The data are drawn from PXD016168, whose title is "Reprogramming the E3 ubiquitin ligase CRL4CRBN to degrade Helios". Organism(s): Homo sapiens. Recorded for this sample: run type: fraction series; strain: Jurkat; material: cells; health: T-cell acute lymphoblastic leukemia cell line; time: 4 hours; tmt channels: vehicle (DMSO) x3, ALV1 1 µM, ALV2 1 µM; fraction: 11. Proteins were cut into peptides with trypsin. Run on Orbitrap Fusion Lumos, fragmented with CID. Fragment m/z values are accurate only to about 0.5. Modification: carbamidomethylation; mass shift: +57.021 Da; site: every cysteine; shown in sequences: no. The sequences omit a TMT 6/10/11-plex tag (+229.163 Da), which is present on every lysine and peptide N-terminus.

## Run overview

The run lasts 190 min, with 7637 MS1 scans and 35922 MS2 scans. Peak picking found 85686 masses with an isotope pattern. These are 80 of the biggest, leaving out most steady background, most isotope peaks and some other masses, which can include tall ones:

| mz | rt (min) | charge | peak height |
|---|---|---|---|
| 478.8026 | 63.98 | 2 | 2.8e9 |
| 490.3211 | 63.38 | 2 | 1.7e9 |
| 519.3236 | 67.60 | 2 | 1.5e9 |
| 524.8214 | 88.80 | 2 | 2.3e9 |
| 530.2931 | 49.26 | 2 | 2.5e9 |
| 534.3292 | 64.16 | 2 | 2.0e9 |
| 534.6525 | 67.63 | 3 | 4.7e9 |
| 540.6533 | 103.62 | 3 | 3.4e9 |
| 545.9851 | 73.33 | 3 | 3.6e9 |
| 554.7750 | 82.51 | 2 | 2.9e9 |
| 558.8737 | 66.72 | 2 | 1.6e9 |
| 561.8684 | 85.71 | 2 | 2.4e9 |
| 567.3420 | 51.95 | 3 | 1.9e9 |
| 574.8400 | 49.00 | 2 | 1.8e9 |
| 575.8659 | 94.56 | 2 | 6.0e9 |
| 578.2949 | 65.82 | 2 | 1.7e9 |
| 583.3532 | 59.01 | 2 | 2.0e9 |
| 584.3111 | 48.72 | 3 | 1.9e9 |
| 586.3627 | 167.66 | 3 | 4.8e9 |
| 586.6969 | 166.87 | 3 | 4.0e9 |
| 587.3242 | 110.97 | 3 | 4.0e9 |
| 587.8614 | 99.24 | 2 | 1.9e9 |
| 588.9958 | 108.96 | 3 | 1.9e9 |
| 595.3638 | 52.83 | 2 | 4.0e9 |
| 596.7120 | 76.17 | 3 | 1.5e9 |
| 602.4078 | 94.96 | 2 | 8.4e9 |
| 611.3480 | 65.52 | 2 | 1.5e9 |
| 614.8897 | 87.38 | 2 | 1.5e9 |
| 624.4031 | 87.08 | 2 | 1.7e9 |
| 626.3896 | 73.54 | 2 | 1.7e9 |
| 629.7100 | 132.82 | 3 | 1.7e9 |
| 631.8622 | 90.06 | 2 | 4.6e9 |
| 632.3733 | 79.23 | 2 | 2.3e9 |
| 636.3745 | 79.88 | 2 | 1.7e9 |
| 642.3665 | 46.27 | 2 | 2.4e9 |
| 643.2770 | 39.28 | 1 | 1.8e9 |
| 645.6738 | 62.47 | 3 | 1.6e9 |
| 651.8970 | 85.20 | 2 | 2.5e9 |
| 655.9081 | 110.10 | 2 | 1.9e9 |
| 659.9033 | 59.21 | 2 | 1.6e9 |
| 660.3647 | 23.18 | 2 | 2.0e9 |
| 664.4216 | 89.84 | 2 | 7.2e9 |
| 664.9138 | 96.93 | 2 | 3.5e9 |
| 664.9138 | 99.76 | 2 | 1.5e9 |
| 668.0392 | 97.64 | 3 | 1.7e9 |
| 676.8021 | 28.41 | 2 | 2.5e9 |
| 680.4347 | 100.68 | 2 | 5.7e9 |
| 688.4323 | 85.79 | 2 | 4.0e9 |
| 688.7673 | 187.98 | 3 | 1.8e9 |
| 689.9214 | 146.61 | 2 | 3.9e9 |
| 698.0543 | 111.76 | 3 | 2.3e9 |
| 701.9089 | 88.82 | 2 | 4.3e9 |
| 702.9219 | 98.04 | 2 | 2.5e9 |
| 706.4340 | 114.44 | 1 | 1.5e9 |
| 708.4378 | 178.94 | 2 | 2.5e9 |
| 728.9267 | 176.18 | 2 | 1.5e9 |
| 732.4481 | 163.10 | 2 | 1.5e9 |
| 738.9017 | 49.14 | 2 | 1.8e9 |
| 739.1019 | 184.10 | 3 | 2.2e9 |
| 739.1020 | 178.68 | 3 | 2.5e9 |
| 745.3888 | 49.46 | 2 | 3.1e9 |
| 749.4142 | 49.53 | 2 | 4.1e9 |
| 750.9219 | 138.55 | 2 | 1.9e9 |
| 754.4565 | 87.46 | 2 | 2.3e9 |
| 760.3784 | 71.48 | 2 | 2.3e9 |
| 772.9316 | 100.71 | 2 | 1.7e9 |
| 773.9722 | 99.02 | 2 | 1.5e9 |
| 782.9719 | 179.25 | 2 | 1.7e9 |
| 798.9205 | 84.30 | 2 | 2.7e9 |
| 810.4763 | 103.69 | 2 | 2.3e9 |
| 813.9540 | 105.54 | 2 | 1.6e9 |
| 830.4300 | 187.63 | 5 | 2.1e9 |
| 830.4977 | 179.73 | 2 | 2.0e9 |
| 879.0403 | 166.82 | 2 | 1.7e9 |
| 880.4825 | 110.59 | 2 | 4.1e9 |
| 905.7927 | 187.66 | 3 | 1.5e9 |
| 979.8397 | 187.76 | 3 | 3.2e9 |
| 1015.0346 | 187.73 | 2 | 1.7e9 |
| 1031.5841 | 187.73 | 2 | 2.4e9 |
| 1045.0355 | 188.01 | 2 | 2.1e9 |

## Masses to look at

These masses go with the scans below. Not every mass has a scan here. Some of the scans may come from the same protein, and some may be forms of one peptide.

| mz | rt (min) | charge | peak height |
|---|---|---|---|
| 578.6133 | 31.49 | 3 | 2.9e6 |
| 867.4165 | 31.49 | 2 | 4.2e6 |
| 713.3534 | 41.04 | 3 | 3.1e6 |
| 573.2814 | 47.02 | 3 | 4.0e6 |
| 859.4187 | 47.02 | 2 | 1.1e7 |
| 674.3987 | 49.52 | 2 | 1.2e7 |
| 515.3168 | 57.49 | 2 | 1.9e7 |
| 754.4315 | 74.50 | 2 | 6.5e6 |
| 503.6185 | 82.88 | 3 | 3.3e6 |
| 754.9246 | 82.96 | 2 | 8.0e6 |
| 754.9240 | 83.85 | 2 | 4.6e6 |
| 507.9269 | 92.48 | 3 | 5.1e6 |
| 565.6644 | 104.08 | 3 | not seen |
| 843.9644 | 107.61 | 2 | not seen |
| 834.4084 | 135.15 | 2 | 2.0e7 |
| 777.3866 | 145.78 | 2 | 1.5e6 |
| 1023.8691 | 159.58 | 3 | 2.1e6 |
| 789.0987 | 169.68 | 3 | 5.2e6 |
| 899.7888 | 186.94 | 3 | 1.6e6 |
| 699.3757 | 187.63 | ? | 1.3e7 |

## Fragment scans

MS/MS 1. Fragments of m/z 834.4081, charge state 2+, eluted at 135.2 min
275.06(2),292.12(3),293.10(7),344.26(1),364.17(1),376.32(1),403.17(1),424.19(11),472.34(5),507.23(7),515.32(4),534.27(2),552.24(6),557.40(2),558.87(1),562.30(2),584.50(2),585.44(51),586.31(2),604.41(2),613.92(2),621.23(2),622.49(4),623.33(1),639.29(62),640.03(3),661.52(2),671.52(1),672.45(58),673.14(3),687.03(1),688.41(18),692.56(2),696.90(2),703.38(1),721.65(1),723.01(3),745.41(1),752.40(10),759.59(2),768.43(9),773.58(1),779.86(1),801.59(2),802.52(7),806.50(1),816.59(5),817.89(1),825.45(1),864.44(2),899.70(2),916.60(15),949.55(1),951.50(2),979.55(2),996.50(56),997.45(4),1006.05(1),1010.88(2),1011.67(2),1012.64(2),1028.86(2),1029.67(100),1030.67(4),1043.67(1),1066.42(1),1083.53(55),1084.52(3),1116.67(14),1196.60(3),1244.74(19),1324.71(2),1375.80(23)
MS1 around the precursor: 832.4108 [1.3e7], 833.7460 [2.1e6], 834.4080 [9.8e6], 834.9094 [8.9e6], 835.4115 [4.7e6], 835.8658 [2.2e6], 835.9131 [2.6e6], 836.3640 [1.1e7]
Proposed peptide: NQISPFISQMCN (near certain, 99%)
Protein: ATPase GET3 (GET3, O43681)
Peak labels:
* 1029.67 = b7
* 639.29 = y5
* 672.45 = b4
* 996.50 = y8
* 1083.53 = y9
* 585.44 = b3
* 1375.80 = b10
* 1244.74 = b9
* 916.60 = b6
* 1116.67 = b8
* 424.19 = y3
* 752.40 = y6
* 293.10 = y2
* 552.24 = y4
* 472.34 = b2
* 1030.67 = b7 isotope
* 997.45 = y8 isotope
* 1196.60 = y10
* 1084.52 = y9 isotope
* 557.40 = a3
* 1012.64 = b7-NH3
* 1011.67 = b7-H2O
* 586.31 = b3 isotope

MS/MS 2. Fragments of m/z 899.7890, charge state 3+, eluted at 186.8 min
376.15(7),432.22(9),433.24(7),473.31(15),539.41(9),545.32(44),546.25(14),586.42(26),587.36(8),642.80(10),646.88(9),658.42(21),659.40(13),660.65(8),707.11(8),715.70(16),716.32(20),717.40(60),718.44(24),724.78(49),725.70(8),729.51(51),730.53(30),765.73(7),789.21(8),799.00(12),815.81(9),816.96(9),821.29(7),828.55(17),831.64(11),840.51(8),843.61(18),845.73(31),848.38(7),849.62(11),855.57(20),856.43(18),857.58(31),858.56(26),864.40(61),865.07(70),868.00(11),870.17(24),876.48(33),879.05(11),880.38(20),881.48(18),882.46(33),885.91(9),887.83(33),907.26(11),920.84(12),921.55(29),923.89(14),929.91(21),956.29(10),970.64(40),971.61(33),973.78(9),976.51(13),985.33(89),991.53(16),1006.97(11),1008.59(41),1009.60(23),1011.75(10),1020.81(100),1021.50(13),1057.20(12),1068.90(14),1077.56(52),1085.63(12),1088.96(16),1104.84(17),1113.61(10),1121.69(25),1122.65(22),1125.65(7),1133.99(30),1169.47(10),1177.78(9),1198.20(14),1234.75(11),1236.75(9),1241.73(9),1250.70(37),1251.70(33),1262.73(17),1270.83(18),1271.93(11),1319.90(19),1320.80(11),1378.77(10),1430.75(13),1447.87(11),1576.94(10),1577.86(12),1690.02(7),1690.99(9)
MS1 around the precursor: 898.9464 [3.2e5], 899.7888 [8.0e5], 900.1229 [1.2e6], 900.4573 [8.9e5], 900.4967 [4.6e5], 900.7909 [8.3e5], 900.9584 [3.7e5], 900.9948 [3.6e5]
Proposed peptide: NELMYQLEQD[-18.0106]HDLQAILQER (likely, 70%); else NELMYQLEQDHD[-18.0106]LQAILQER (long shot, 15%)
Protein: ATP-dependent RNA helicase A (DHX9, Q08211)
Peak labels for the first candidate:
* 1020.81 = b15++
* 985.33 = b14++
* 864.40 = b12++
* 717.40 = b4
* 729.51 = y6
* 724.78 = y12++
* 545.32 = y4
* 1008.59 = b6
* 970.64 = y8
* 1250.70 = b8
* 1251.70 = b8 isotope
* 857.58 = y7
* 845.73 = y14++
* 1133.99 = b17++
* 730.53 = y6 isotope
* 586.42 = b3
* 1121.69 = b7
* 718.44 = b4 isotope
* 1009.60 = b6 isotope
* 1122.65 = b7 isotope
* 658.42 = y5
* 855.57 = b12-H2O++
* 473.31 = b2
* 546.25 = y4 isotope
* 1430.75 = y12-NH3
* 1577.86 = y13 isotope
* 1085.63 = y9
* 1447.87 = y12
* 1576.94 = y13
* 1011.75 = b15-H2O++
* 1378.77 = b9
* 1177.78 = y19++
* 432.22 = y3
* 1690.99 = y14 isotope
* 789.21 = y13++
* 840.51 = y7-NH3
* 660.65 = y11++
* 587.36 = b3 isotope
* 1690.02 = y14

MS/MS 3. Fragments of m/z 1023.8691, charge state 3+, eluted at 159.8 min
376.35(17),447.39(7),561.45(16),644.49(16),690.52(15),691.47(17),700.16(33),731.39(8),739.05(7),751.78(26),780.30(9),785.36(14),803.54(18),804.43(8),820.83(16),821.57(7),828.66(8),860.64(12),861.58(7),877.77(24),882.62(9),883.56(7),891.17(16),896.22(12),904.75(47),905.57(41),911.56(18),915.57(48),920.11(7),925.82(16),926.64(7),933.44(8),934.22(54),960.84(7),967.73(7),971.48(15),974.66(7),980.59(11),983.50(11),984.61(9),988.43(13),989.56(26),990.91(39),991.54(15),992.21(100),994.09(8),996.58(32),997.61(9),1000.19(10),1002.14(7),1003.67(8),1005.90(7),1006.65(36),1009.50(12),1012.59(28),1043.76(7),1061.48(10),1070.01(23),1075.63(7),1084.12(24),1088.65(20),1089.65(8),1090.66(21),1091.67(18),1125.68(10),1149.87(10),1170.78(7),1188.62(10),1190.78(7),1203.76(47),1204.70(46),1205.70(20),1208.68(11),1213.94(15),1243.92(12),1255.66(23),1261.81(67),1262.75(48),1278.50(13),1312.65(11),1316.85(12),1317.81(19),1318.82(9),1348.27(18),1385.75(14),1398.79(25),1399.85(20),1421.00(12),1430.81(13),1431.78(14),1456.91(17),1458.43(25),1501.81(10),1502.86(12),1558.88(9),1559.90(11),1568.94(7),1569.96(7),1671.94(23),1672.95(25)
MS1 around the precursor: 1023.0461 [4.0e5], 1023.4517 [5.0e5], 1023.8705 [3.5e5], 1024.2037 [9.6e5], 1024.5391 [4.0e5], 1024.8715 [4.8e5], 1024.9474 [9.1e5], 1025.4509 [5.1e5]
Proposed peptide: ATLESEEVDLNAGLHGNWTLENAK (near certain, 99%)
Protein: ATP-dependent RNA helicase A (DHX9, Q08211)
Peak labels:
* 1261.81 = y9
* 934.22 = y15++
* 1262.75 = y9 isotope
* 904.75 = y6 or b15++
* 1203.76 = b9
* 1204.70 = y8
* 990.91 = b17++
* 700.16 = y10++
* 989.56 = b7
* 751.78 = b12++
* 1398.79 = y10
* 1672.95 = b14 isotope
* 877.77 = y14++
* 1671.94 = b14
* 1090.66 = y7
* 1088.65 = b8
* 1205.70 = y8 isotope
* 1399.85 = y10 isotope
* 803.54 = y5
* 376.35 = y1
* 820.83 = y13++
* 644.49 = b4
* 561.45 = y3
* 1213.94 = y20++
* 690.52 = y4
* 991.54 = y16++
* 1431.78 = b11 isotope
* 1430.81 = b11
* 1278.50 = y21++
* 860.64 = b6
* 896.22 = b15-H2O++
* 1316.85 = b10
* 1559.90 = b13 isotope
* 1501.81 = b12
* 1558.88 = b13
* 731.39 = b5
* 804.43 = y5 isotope
* 1089.65 = b8 isotope
* 447.39 = y2
* 1569.96 = y12 isotope
* 1568.94 = y12
* 861.58 = b6 isotope
* 1190.78 = b20++

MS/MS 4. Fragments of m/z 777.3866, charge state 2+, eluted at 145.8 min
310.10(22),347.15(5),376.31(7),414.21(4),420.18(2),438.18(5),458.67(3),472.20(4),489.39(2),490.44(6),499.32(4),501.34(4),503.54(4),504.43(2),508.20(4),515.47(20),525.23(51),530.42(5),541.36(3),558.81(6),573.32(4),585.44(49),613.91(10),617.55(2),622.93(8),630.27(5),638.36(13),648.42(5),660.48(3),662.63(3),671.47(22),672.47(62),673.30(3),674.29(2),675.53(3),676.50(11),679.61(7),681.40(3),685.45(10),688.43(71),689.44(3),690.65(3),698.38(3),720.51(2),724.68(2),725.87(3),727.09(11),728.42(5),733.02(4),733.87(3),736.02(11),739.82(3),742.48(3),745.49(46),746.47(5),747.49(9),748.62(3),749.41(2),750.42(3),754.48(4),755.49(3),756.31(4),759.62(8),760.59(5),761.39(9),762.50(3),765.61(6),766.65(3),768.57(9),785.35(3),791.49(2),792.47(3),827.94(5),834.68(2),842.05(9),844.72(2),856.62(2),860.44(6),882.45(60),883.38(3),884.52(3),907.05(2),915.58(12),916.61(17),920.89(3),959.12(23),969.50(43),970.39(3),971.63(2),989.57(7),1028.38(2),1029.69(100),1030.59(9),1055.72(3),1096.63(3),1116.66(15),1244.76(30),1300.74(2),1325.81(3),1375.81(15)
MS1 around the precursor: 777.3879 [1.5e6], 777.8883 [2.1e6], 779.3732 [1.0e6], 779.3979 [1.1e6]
Against scan 1, this peptide measures about 114.04 Da lighter. Shared peaks include that scan's b3, b4, b6, b7, b8, b9 and b10. Shifted by that mass: scan 1's y3 to 310.10 (y2 here), y4 to 438.18 (y3 here), y5 to 525.23 (y4 here), y6 to 638.36 (y5 here), y8 to 882.45 (y7 here).
Proposed peptide: NQISPFISQMC (near certain, 99%)
Protein: ATPase GET3 (GET3, O43681)
Peak labels:
* 1029.69 = b7
* 672.47 = b4
* 882.45 = y7
* 525.23 = y4
* 585.44 = b3
* 969.50 = y8
* 1244.76 = b9
* 310.10 = y2
* 916.61 = b6
* 1375.81 = b10
* 1116.66 = b8
* 638.36 = y5
* 1030.59 = b7 isotope
* 768.57 = precursor-H2O++
* 438.18 = y3
* 508.20 = y4-NH3
* 970.39 = y8 isotope
* 785.35 = y6
* 883.38 = y7 isotope
* 673.30 = b4 isotope
* 420.18 = y3-H2O

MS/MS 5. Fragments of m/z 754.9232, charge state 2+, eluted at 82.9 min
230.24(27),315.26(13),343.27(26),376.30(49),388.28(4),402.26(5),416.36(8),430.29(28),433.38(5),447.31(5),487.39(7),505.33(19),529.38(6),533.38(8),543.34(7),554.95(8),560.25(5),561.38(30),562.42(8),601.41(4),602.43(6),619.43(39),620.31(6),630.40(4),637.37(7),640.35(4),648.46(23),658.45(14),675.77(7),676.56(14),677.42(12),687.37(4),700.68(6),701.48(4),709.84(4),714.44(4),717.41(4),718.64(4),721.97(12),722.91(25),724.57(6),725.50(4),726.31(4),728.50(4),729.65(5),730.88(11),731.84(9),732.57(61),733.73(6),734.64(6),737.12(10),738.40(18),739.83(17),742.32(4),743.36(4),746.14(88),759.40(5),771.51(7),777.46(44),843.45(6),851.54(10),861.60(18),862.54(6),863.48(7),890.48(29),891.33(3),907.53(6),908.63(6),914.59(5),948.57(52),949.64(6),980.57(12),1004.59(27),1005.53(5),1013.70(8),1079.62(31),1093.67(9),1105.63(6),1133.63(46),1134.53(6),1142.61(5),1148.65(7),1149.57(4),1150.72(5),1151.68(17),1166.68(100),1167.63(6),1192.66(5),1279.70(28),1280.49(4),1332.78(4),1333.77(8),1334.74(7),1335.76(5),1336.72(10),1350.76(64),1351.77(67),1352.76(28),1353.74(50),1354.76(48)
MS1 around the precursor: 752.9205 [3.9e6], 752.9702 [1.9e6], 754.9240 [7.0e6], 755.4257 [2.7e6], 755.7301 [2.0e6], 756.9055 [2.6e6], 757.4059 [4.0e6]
Proposed peptide: LSMSQ[+0.9840]LNEK (near certain, 99%)
Protein: ATP-dependent RNA helicase A (DHX9, Q08211)
Peak labels:
* 1166.68 = y8
* 746.14 = precursor-H2O++
* 732.57 = y4
* 948.57 = y6
* 376.30 = y1
* 1133.63 = b8
* 777.46 = b5
* 619.43 = y3
* 1079.62 = y7
* 561.38 = b3
* 890.48 = b6
* 430.29 = b2
* 1004.59 = b7
* 343.27 = b1
* 648.46 = b4
* 505.33 = y2
* 861.60 = y5
* 315.26 = a1
* 562.42 = b3 isotope
* 533.38 = a3
* 487.39 = y2-H2O
* 543.34 = b3-H2O
* 1148.65 = y8-H2O
* 602.43 = y3-NH3
* 843.45 = y5-H2O
* 1134.53 = b8 isotope
* 620.31 = y3 isotope
* 733.73 = y4 isotope
* 1167.63 = y8 isotope
* 949.64 = y6 isotope
* 1105.63 = a8
* 1005.53 = b7 isotope
* 402.26 = a2
* 759.40 = b5-H2O
* 601.41 = y3-H2O
* 630.40 = b4-H2O
* 714.44 = y4-H2O
* 891.33 = b6 isotope

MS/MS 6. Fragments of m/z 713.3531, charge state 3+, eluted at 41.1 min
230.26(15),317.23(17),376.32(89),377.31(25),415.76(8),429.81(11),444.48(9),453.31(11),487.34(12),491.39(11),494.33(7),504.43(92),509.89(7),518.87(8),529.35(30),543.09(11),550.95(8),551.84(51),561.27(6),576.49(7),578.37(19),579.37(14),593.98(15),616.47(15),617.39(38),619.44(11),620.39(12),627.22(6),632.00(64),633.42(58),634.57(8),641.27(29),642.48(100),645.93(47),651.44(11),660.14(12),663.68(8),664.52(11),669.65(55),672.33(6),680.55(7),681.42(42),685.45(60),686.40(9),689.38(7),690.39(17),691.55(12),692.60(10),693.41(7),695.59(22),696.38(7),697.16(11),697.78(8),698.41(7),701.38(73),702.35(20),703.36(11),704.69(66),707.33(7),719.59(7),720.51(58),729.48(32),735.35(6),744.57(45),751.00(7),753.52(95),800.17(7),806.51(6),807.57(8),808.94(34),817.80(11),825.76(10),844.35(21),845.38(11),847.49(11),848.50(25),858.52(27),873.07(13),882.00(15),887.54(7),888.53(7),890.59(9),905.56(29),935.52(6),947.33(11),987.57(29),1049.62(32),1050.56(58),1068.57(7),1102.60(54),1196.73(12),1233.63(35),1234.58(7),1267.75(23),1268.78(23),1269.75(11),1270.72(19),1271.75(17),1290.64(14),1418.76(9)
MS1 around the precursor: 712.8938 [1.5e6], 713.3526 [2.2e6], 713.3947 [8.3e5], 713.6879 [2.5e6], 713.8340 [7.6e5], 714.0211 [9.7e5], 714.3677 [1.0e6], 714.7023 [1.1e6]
Proposed peptide: SGQNLEEDMGQSEQK (near certain, 99%)
Protein: GrpE protein homolog 1, mitochondrial (GRPEL1, Q9HAV7)
Peak labels:
* 753.52 = b12++
* 504.43 = y2
* 376.32 = y1
* 633.42 = y3
* 720.51 = y4
* 1102.60 = b8
* 551.84 = b8++
* 645.93 = b10++
* 744.57 = b12-H2O++
* 617.39 = b9++
* 1233.63 = b9
* 808.94 = b13-H2O++
* 729.48 = b5
* 905.56 = y6
* 987.57 = b7
* 858.52 = b6
* 377.31 = y1 isotope
* 848.50 = y5
* 317.23 = b1
* 882.00 = b14++
* 616.47 = b4
* 1290.64 = b10
* 873.07 = b14-H2O++
* 487.34 = y2-NH3
* 817.80 = b13++
* 453.31 = y6++
* 1418.76 = b11
* 518.87 = y7++
* 634.57 = y3 isotope
* 509.89 = y7-H2O++
* 888.53 = y6-NH3
* 887.54 = y6-H2O
* 1234.58 = b9 isotope
* 494.33 = b7++
* 576.49 = y8++

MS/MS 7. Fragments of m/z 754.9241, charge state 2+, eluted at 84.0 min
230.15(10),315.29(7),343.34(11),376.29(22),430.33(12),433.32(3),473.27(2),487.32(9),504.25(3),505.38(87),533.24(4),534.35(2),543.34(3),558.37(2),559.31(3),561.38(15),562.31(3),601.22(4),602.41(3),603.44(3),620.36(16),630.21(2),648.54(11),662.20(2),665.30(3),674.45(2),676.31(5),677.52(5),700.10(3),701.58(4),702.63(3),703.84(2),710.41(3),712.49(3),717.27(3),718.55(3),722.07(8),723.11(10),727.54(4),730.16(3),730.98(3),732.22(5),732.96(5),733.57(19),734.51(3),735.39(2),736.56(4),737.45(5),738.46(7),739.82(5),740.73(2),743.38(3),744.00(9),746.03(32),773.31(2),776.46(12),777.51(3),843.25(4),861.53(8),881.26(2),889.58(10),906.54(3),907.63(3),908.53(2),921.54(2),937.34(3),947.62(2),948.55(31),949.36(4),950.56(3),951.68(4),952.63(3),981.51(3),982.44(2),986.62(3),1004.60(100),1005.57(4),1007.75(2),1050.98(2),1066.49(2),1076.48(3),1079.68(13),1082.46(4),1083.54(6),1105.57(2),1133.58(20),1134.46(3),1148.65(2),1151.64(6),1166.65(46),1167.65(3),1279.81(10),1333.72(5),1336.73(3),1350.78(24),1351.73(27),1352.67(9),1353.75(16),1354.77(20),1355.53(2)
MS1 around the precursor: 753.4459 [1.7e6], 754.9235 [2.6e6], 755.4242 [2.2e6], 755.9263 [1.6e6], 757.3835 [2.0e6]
Same precursor as scan 5. A modification may sit on another residue here, which would move the fragments between the two sites. Recurring here: that scan's b4, b7, b8, y1, y2, y6, y7 and y8.
Proposed peptide: LSMSQLN[+0.9840]EK (near certain, 99%)
Protein: ATP-dependent RNA helicase A (DHX9, Q08211)
Peak labels:
* 1004.60 = b7
* 505.38 = y2
* 1166.65 = y8
* 746.03 = precursor-H2O++
* 948.55 = y6
* 376.29 = y1
* 1133.58 = b8
* 733.57 = y4
* 620.36 = y3
* 561.38 = b3
* 1079.68 = y7
* 776.46 = b5
* 430.33 = b2
* 343.34 = b1
* 648.54 = b4
* 889.58 = b6
* 487.32 = y2-H2O
* 315.29 = a1
* 1005.57 = b7 isotope
* 949.36 = y6 isotope
* 1134.46 = b8 isotope
* 543.34 = b3-H2O
* 986.62 = b7-H2O
* 603.44 = y3-NH3
* 777.51 = b5 isotope
* 734.51 = y4 isotope
* 1167.65 = y8 isotope
* 562.31 = b3 isotope
* 1148.65 = y8-H2O

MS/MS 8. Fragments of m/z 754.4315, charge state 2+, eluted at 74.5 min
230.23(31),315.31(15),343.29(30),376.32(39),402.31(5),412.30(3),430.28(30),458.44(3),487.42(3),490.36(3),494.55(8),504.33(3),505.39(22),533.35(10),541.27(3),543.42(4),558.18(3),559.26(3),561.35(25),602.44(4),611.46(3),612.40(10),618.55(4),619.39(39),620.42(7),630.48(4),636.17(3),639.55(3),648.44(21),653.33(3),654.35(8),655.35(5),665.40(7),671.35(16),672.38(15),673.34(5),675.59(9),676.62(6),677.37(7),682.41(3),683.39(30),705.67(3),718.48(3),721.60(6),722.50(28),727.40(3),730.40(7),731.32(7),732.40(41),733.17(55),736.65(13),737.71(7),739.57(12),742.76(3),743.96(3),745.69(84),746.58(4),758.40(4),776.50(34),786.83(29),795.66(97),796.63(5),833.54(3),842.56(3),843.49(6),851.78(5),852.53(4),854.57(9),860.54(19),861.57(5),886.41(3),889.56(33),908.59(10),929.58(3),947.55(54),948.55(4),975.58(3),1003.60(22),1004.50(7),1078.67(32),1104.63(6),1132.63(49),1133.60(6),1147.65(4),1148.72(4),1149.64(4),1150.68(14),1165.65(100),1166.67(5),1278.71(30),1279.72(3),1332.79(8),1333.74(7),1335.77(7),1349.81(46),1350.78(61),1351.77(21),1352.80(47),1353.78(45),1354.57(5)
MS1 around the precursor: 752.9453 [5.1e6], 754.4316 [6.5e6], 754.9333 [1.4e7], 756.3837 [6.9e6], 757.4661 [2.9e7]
Against scan 5, the neutral mass is about 0.98 Da lighter. Recurring here: that scan's b1, b2, b3, b4, y1, y2, y3 and y4.
Proposed peptide: LSMSQLNEK (near certain, 99%)
Protein: ATP-dependent RNA helicase A (DHX9, Q08211)
Peak labels:
* 1165.65 = y8
* 745.69 = precursor-H2O++
* 947.55 = y6
* 1132.63 = b8
* 732.40 = y4
* 376.32 = y1
* 619.39 = y3
* 776.50 = b5
* 889.56 = b6
* 1078.67 = y7
* 430.28 = b2
* 343.29 = b1
* 561.35 = b3
* 1003.60 = b7
* 505.39 = y2
* 648.44 = b4
* 860.54 = y5
* 315.31 = a1
* 533.35 = a3
* 1004.50 = b7 isotope
* 1104.63 = a8
* 843.49 = y5-NH3
* 1133.60 = b8 isotope
* 1166.67 = y8 isotope
* 402.31 = a2
* 543.42 = b3-H2O
* 1148.72 = y8-NH3
* 630.48 = b4-H2O
* 758.40 = b5-H2O
* 948.55 = y6 isotope
* 602.44 = y3-NH3
* 1147.65 = y8-H2O
* 412.30 = b2-H2O
* 842.56 = y5-H2O
* 929.58 = y6-H2O
* 487.42 = y2-H2O
* 975.58 = a7

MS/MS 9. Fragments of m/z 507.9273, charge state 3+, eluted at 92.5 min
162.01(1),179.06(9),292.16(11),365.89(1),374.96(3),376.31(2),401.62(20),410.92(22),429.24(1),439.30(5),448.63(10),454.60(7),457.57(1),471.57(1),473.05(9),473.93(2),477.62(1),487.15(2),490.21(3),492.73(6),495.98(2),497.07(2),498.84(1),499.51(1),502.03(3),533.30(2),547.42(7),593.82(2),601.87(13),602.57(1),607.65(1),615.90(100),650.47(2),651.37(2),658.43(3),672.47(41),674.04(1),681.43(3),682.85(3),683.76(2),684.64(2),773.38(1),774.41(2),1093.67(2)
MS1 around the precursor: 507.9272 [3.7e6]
Proposed peptide: VRPGFCFHLC (toss-up, 60%)
Protein: ATP-dependent RNA helicase A (DHX9, Q08211), if the peptide is right
Peak labels:
* 615.90 = b8++
* 672.47 = b9++
* 410.92 = b8+++
* 292.16 = y2
* 448.63 = b9+++
* 179.06 = y1
* 547.42 = b7++
* 502.03 = precursor-H2O+++

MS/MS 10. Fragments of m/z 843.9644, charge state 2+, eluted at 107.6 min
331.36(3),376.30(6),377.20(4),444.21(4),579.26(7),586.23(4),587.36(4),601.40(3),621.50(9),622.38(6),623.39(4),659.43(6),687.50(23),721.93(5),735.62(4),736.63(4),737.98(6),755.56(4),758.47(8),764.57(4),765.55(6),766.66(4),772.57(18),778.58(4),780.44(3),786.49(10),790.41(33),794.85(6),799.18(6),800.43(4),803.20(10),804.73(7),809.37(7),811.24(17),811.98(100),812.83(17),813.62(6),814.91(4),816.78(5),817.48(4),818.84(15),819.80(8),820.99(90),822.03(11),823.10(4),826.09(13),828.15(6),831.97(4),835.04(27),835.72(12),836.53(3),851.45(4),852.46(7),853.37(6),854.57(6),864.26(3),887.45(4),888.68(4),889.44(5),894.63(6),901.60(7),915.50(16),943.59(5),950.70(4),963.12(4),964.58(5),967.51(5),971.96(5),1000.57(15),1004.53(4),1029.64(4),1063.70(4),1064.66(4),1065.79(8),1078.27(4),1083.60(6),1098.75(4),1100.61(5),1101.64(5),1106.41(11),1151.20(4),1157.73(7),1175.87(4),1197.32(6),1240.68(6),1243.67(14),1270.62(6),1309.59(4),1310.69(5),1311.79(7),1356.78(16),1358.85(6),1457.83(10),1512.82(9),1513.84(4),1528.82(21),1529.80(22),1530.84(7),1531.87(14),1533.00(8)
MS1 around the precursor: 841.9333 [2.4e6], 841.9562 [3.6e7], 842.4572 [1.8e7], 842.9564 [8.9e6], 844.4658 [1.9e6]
Proposed peptide: none found

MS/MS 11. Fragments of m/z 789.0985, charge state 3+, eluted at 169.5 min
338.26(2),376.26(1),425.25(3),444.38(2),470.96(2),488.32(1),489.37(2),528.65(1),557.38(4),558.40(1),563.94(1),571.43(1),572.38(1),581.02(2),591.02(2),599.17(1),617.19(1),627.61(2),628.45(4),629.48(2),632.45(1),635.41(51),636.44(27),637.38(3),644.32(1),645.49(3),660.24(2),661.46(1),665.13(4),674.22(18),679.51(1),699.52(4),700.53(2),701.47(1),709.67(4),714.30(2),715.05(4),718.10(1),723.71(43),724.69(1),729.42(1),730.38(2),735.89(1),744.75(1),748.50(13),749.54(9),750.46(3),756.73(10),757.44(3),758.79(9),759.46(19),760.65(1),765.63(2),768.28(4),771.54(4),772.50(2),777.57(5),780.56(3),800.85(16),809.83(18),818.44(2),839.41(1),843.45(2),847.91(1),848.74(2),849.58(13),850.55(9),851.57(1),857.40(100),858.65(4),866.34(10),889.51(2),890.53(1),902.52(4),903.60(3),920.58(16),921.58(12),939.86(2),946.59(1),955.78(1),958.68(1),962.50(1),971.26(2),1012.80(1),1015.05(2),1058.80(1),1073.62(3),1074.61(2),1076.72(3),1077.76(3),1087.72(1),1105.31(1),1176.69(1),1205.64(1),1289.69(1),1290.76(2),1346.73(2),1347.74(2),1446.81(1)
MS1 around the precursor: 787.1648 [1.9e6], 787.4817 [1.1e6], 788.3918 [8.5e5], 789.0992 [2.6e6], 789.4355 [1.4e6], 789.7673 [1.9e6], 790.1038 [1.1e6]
Proposed peptide: TLLAAGTTDSEGVATLPLSYR (near certain, 99%)
Protein: Protein FAM171A2 (FAM171A2, A8MVW0)
Peak labels:
* 857.40 = b16-H2O++ or b7
* 635.41 = y5
* 723.71 = b13++
* 636.44 = y5 isotope
* 674.22 = b12++
* 809.83 = b15++
* 920.58 = y8
* 800.85 = b15-H2O++ or b15-NH3++
* 849.58 = y7
* 748.50 = y6
* 921.58 = y8 isotope
* 866.34 = b16++
* 756.73 = b6
* 850.55 = y7 isotope
* 758.79 = b14++
* 628.45 = b4
* 902.52 = y8-H2O
* 557.38 = b3
* 665.13 = b12-H2O++
* 699.52 = b5
* 1076.72 = y10
* 645.49 = b11++
* 425.25 = y3
* 1073.62 = b9
* 1074.61 = b9 isotope
* 700.53 = b5 isotope
* 629.48 = b4 isotope
* 558.40 = b3 isotope

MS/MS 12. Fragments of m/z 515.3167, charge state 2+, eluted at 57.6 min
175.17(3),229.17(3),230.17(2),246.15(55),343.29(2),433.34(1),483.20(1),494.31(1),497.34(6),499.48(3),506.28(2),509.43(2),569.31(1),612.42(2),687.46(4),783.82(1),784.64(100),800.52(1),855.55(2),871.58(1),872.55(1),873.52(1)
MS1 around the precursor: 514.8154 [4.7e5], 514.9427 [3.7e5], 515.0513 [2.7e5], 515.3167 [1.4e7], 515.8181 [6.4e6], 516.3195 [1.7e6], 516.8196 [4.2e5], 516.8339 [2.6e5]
Proposed peptide: LGVLGDAR (near certain, 98%)
Protein: Arf-GAP with GTPase, ANK repeat and PH domain-containing protein 2 (AGAP2, Q99490)
Peak labels:
* 784.64 = b6
* 246.15 = y2
* 687.46 = y7
* 499.48 = b3
* 229.17 = y2-NH3
* 175.17 = y1
* 343.29 = b1
* 855.55 = b7
* 506.28 = precursor-H2O++

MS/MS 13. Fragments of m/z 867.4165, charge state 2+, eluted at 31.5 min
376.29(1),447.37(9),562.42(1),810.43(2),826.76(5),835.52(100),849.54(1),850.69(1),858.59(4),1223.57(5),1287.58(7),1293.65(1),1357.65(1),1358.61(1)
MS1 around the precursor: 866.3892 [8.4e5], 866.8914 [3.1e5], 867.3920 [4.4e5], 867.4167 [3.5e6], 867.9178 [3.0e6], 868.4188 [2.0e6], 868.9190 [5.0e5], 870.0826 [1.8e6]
Proposed peptide: FSGNCTM[+15.9949]EDAK (very likely, 90%)
Protein: Dipeptidyl peptidase 3 (DPP3, Q9NY33)
Peak labels:
* 447.37 = y2
* 1287.58 = b9
* 858.59 = precursor-H2O++
* 376.29 = y1
* 1357.65 = y10
* 1358.61 = b10
* 562.42 = y3

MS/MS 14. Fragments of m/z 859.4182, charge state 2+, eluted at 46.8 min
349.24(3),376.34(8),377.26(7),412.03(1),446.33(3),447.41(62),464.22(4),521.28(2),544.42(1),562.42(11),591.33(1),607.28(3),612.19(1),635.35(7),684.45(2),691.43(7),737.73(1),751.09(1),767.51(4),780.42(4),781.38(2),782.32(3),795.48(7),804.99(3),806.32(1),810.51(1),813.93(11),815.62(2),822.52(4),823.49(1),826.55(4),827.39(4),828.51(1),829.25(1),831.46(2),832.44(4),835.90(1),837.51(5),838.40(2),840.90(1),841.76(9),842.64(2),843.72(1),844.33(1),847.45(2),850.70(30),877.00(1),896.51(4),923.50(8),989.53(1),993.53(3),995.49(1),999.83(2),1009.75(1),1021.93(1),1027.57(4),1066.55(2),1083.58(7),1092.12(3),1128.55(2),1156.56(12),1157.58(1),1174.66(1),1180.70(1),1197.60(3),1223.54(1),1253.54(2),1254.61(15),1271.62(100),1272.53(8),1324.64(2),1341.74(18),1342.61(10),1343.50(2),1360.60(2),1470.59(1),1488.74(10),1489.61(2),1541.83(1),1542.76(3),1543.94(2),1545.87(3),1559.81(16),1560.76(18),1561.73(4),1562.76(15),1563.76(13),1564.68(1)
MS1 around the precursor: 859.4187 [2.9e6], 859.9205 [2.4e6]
Relative to scan 13, this peptide measures about 16.00 Da lighter. Shared peaks include scan 13's y1, y2 and y3. Moved by the same mass: that scan's b9 to 1271.62, y10 to 1341.74.
Proposed peptide: FSGNCTMEDAK (near certain, 99%)
Protein: Dipeptidyl peptidase 3 (DPP3, Q9NY33)
Peak labels:
* 1271.62 = b9
* 447.41 = y2
* 850.70 = precursor-H2O++
* 1341.74 = y10
* 1254.61 = y9
* 1156.56 = b8
* 562.42 = y3
* 376.34 = y1
* 923.50 = y6
* 1272.53 = b9 isotope
* 377.26 = b1
* 795.48 = b5
* 635.35 = b4
* 1083.58 = y7
* 691.43 = y4
* 464.22 = b2
* 767.51 = a5
* 896.51 = b6
* 822.52 = y5
* 1027.57 = b7
* 349.24 = a1
* 1197.60 = y8
* 446.33 = b2-H2O
* 1253.54 = b9-H2O
* 521.28 = b3
* 1066.55 = y7-NH3
* 823.49 = y5 isotope
* 1157.58 = b8 isotope

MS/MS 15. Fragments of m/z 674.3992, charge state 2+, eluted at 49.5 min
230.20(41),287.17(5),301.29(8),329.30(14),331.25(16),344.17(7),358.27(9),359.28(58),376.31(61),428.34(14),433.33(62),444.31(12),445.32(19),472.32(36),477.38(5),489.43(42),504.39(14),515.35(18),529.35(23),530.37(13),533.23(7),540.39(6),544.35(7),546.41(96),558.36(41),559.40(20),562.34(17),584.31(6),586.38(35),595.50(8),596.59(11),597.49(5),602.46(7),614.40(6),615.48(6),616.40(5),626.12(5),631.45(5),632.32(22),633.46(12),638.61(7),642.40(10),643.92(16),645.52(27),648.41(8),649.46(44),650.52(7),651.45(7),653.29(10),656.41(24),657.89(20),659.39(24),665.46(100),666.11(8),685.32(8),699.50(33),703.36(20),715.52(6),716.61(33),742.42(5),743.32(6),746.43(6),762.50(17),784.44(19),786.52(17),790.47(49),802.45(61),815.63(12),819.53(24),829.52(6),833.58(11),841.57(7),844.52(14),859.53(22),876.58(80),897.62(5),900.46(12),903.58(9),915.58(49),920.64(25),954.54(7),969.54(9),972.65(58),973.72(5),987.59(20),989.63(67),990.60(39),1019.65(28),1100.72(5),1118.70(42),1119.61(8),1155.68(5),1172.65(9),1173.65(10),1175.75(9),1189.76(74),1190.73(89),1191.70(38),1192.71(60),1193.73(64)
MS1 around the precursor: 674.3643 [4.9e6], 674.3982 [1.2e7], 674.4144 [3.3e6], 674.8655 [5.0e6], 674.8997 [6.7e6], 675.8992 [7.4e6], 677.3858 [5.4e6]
Proposed peptide: ELGGLSEGK (near certain, 99%)
Protein: Prostaglandin reductase 3 (PTGR3, Q8N4Q0)
Peak labels:
* 665.46 = precursor-H2O++
* 876.58 = y7
* 989.63 = y8
* 433.33 = y2
* 376.31 = y1
* 359.28 = b1
* 972.65 = b8
* 915.58 = b7
* 649.46 = y4
* 990.60 = y8 isotope
* 472.32 = b2
* 586.38 = b4
* 699.50 = b5
* 819.53 = y6
* 529.35 = b3
* 859.53 = y7-NH3
* 786.52 = b6
* 762.50 = y5
* 562.34 = y3
* 331.25 = a1
* 444.31 = a2
* 358.27 = y1-H2O
* 544.35 = y3-H2O
* 954.54 = b8-H2O
* 650.52 = y4 isotope
* 631.45 = y4-H2O
* 897.62 = b7-H2O
* 973.72 = b8 isotope

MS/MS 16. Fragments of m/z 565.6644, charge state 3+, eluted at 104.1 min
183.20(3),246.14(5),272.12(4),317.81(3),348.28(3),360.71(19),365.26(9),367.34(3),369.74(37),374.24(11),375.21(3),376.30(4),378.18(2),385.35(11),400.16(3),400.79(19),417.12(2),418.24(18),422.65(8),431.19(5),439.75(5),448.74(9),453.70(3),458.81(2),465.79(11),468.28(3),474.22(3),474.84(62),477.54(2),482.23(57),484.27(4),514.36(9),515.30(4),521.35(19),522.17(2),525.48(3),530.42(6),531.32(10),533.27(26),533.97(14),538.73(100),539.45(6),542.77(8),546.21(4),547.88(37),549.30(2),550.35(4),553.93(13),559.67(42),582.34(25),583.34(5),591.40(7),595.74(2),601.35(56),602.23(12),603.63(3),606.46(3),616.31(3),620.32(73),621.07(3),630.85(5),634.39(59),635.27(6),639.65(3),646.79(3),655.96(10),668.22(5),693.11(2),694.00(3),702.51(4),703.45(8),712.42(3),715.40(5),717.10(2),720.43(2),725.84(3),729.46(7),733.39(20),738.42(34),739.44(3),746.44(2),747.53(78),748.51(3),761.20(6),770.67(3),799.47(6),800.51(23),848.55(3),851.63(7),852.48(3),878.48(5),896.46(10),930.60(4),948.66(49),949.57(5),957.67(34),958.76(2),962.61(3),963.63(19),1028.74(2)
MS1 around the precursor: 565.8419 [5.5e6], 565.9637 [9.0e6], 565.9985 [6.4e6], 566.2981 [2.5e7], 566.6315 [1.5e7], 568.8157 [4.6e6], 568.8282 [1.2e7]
Proposed peptide: YQILPLHSQ[+0.9840]IPR (near certain, 99%)
Protein: ATP-dependent RNA helicase A (DHX9, Q08211)
Peak labels:
* 747.53 = b4
* 474.84 = y8++
* 634.39 = b3
* 601.35 = y5
* 948.66 = y8
* 559.67 = precursor-H2O+++
* 547.88 = b7++
* 369.74 = y6++
* 738.42 = y6
* 957.67 = b6
* 582.34 = b8-H2O++
* 360.71 = y6-H2O++
* 521.35 = b2
* 602.23 = y5 isotope
* 465.79 = y8-H2O++
* 385.35 = y3
* 374.24 = b4++
* 655.96 = b9++
* 531.32 = y9++
* 365.26 = a1
* 514.36 = y4
* 703.45 = b10-H2O++
* 729.46 = b4-H2O
* 591.40 = b8++
* 635.27 = b3 isotope
* 949.57 = y8 isotope
* 367.34 = y3-H2O
* 606.46 = a3
* 748.51 = b4 isotope
* 712.42 = b10++
* 739.44 = y6 isotope
* 958.76 = b6 isotope
* 522.17 = b2 isotope

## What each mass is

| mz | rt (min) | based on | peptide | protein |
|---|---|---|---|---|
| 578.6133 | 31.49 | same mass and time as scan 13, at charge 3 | FSGNCTM[+15.9949]EDAK | DPP3 |
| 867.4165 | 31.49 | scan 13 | FSGNCTM[+15.9949]EDAK | DPP3 |
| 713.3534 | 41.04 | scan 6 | SGQNLEEDMGQSEQK | GRPEL1 |
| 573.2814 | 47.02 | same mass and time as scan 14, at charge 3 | FSGNCTMEDAK | DPP3 |
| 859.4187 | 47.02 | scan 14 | FSGNCTMEDAK | DPP3 |
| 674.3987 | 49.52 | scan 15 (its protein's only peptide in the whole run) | ELGGLSEGK | PTGR3 (rests on one peptide) |
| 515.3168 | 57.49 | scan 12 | LGVLGDAR | AGAP2 |
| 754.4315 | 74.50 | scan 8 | LSMSQLNEK | DHX9 |
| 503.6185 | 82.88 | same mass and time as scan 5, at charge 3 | LSMSQ[+0.9840]LNEK | DHX9 |
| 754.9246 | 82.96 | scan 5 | LSMSQ[+0.9840]LNEK | DHX9 |
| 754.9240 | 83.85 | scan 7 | LSMSQLN[+0.9840]EK | DHX9 |
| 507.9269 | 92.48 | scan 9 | VRPGFCFHLC (uncertain) | DHX9, if the peptide is right |
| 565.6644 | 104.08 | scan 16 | YQILPLHSQ[+0.9840]IPR | DHX9 |
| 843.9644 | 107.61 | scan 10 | unknown | - |
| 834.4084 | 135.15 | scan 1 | NQISPFISQMCN | GET3 |
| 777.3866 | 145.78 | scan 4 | NQISPFISQMC | GET3 |
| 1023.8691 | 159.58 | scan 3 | ATLESEEVDLNAGLHGNWTLENAK | DHX9 |
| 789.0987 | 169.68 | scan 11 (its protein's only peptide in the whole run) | TLLAAGTTDSEGVATLPLSYR | FAM171A2 (rests on one peptide) |
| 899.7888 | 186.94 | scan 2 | NELMYQLEQD[-18.0106]HDLQAILQER (site uncertain) | DHX9 |
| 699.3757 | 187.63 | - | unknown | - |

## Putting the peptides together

- Scans 1 and 4: 2 peptides of ATPase GET3 (GET3, O43681). These scans cover residues 195-206 of its 348 residues.
- Scans 2, 3, 5, 7, 8 and 16: 4 peptides of ATP-dependent RNA helicase A (DHX9, Q08211). These scans cover residues 159-182, 366-385, 622-630 and 681-692 of its 1270 residues. Scan 9 may belong here too.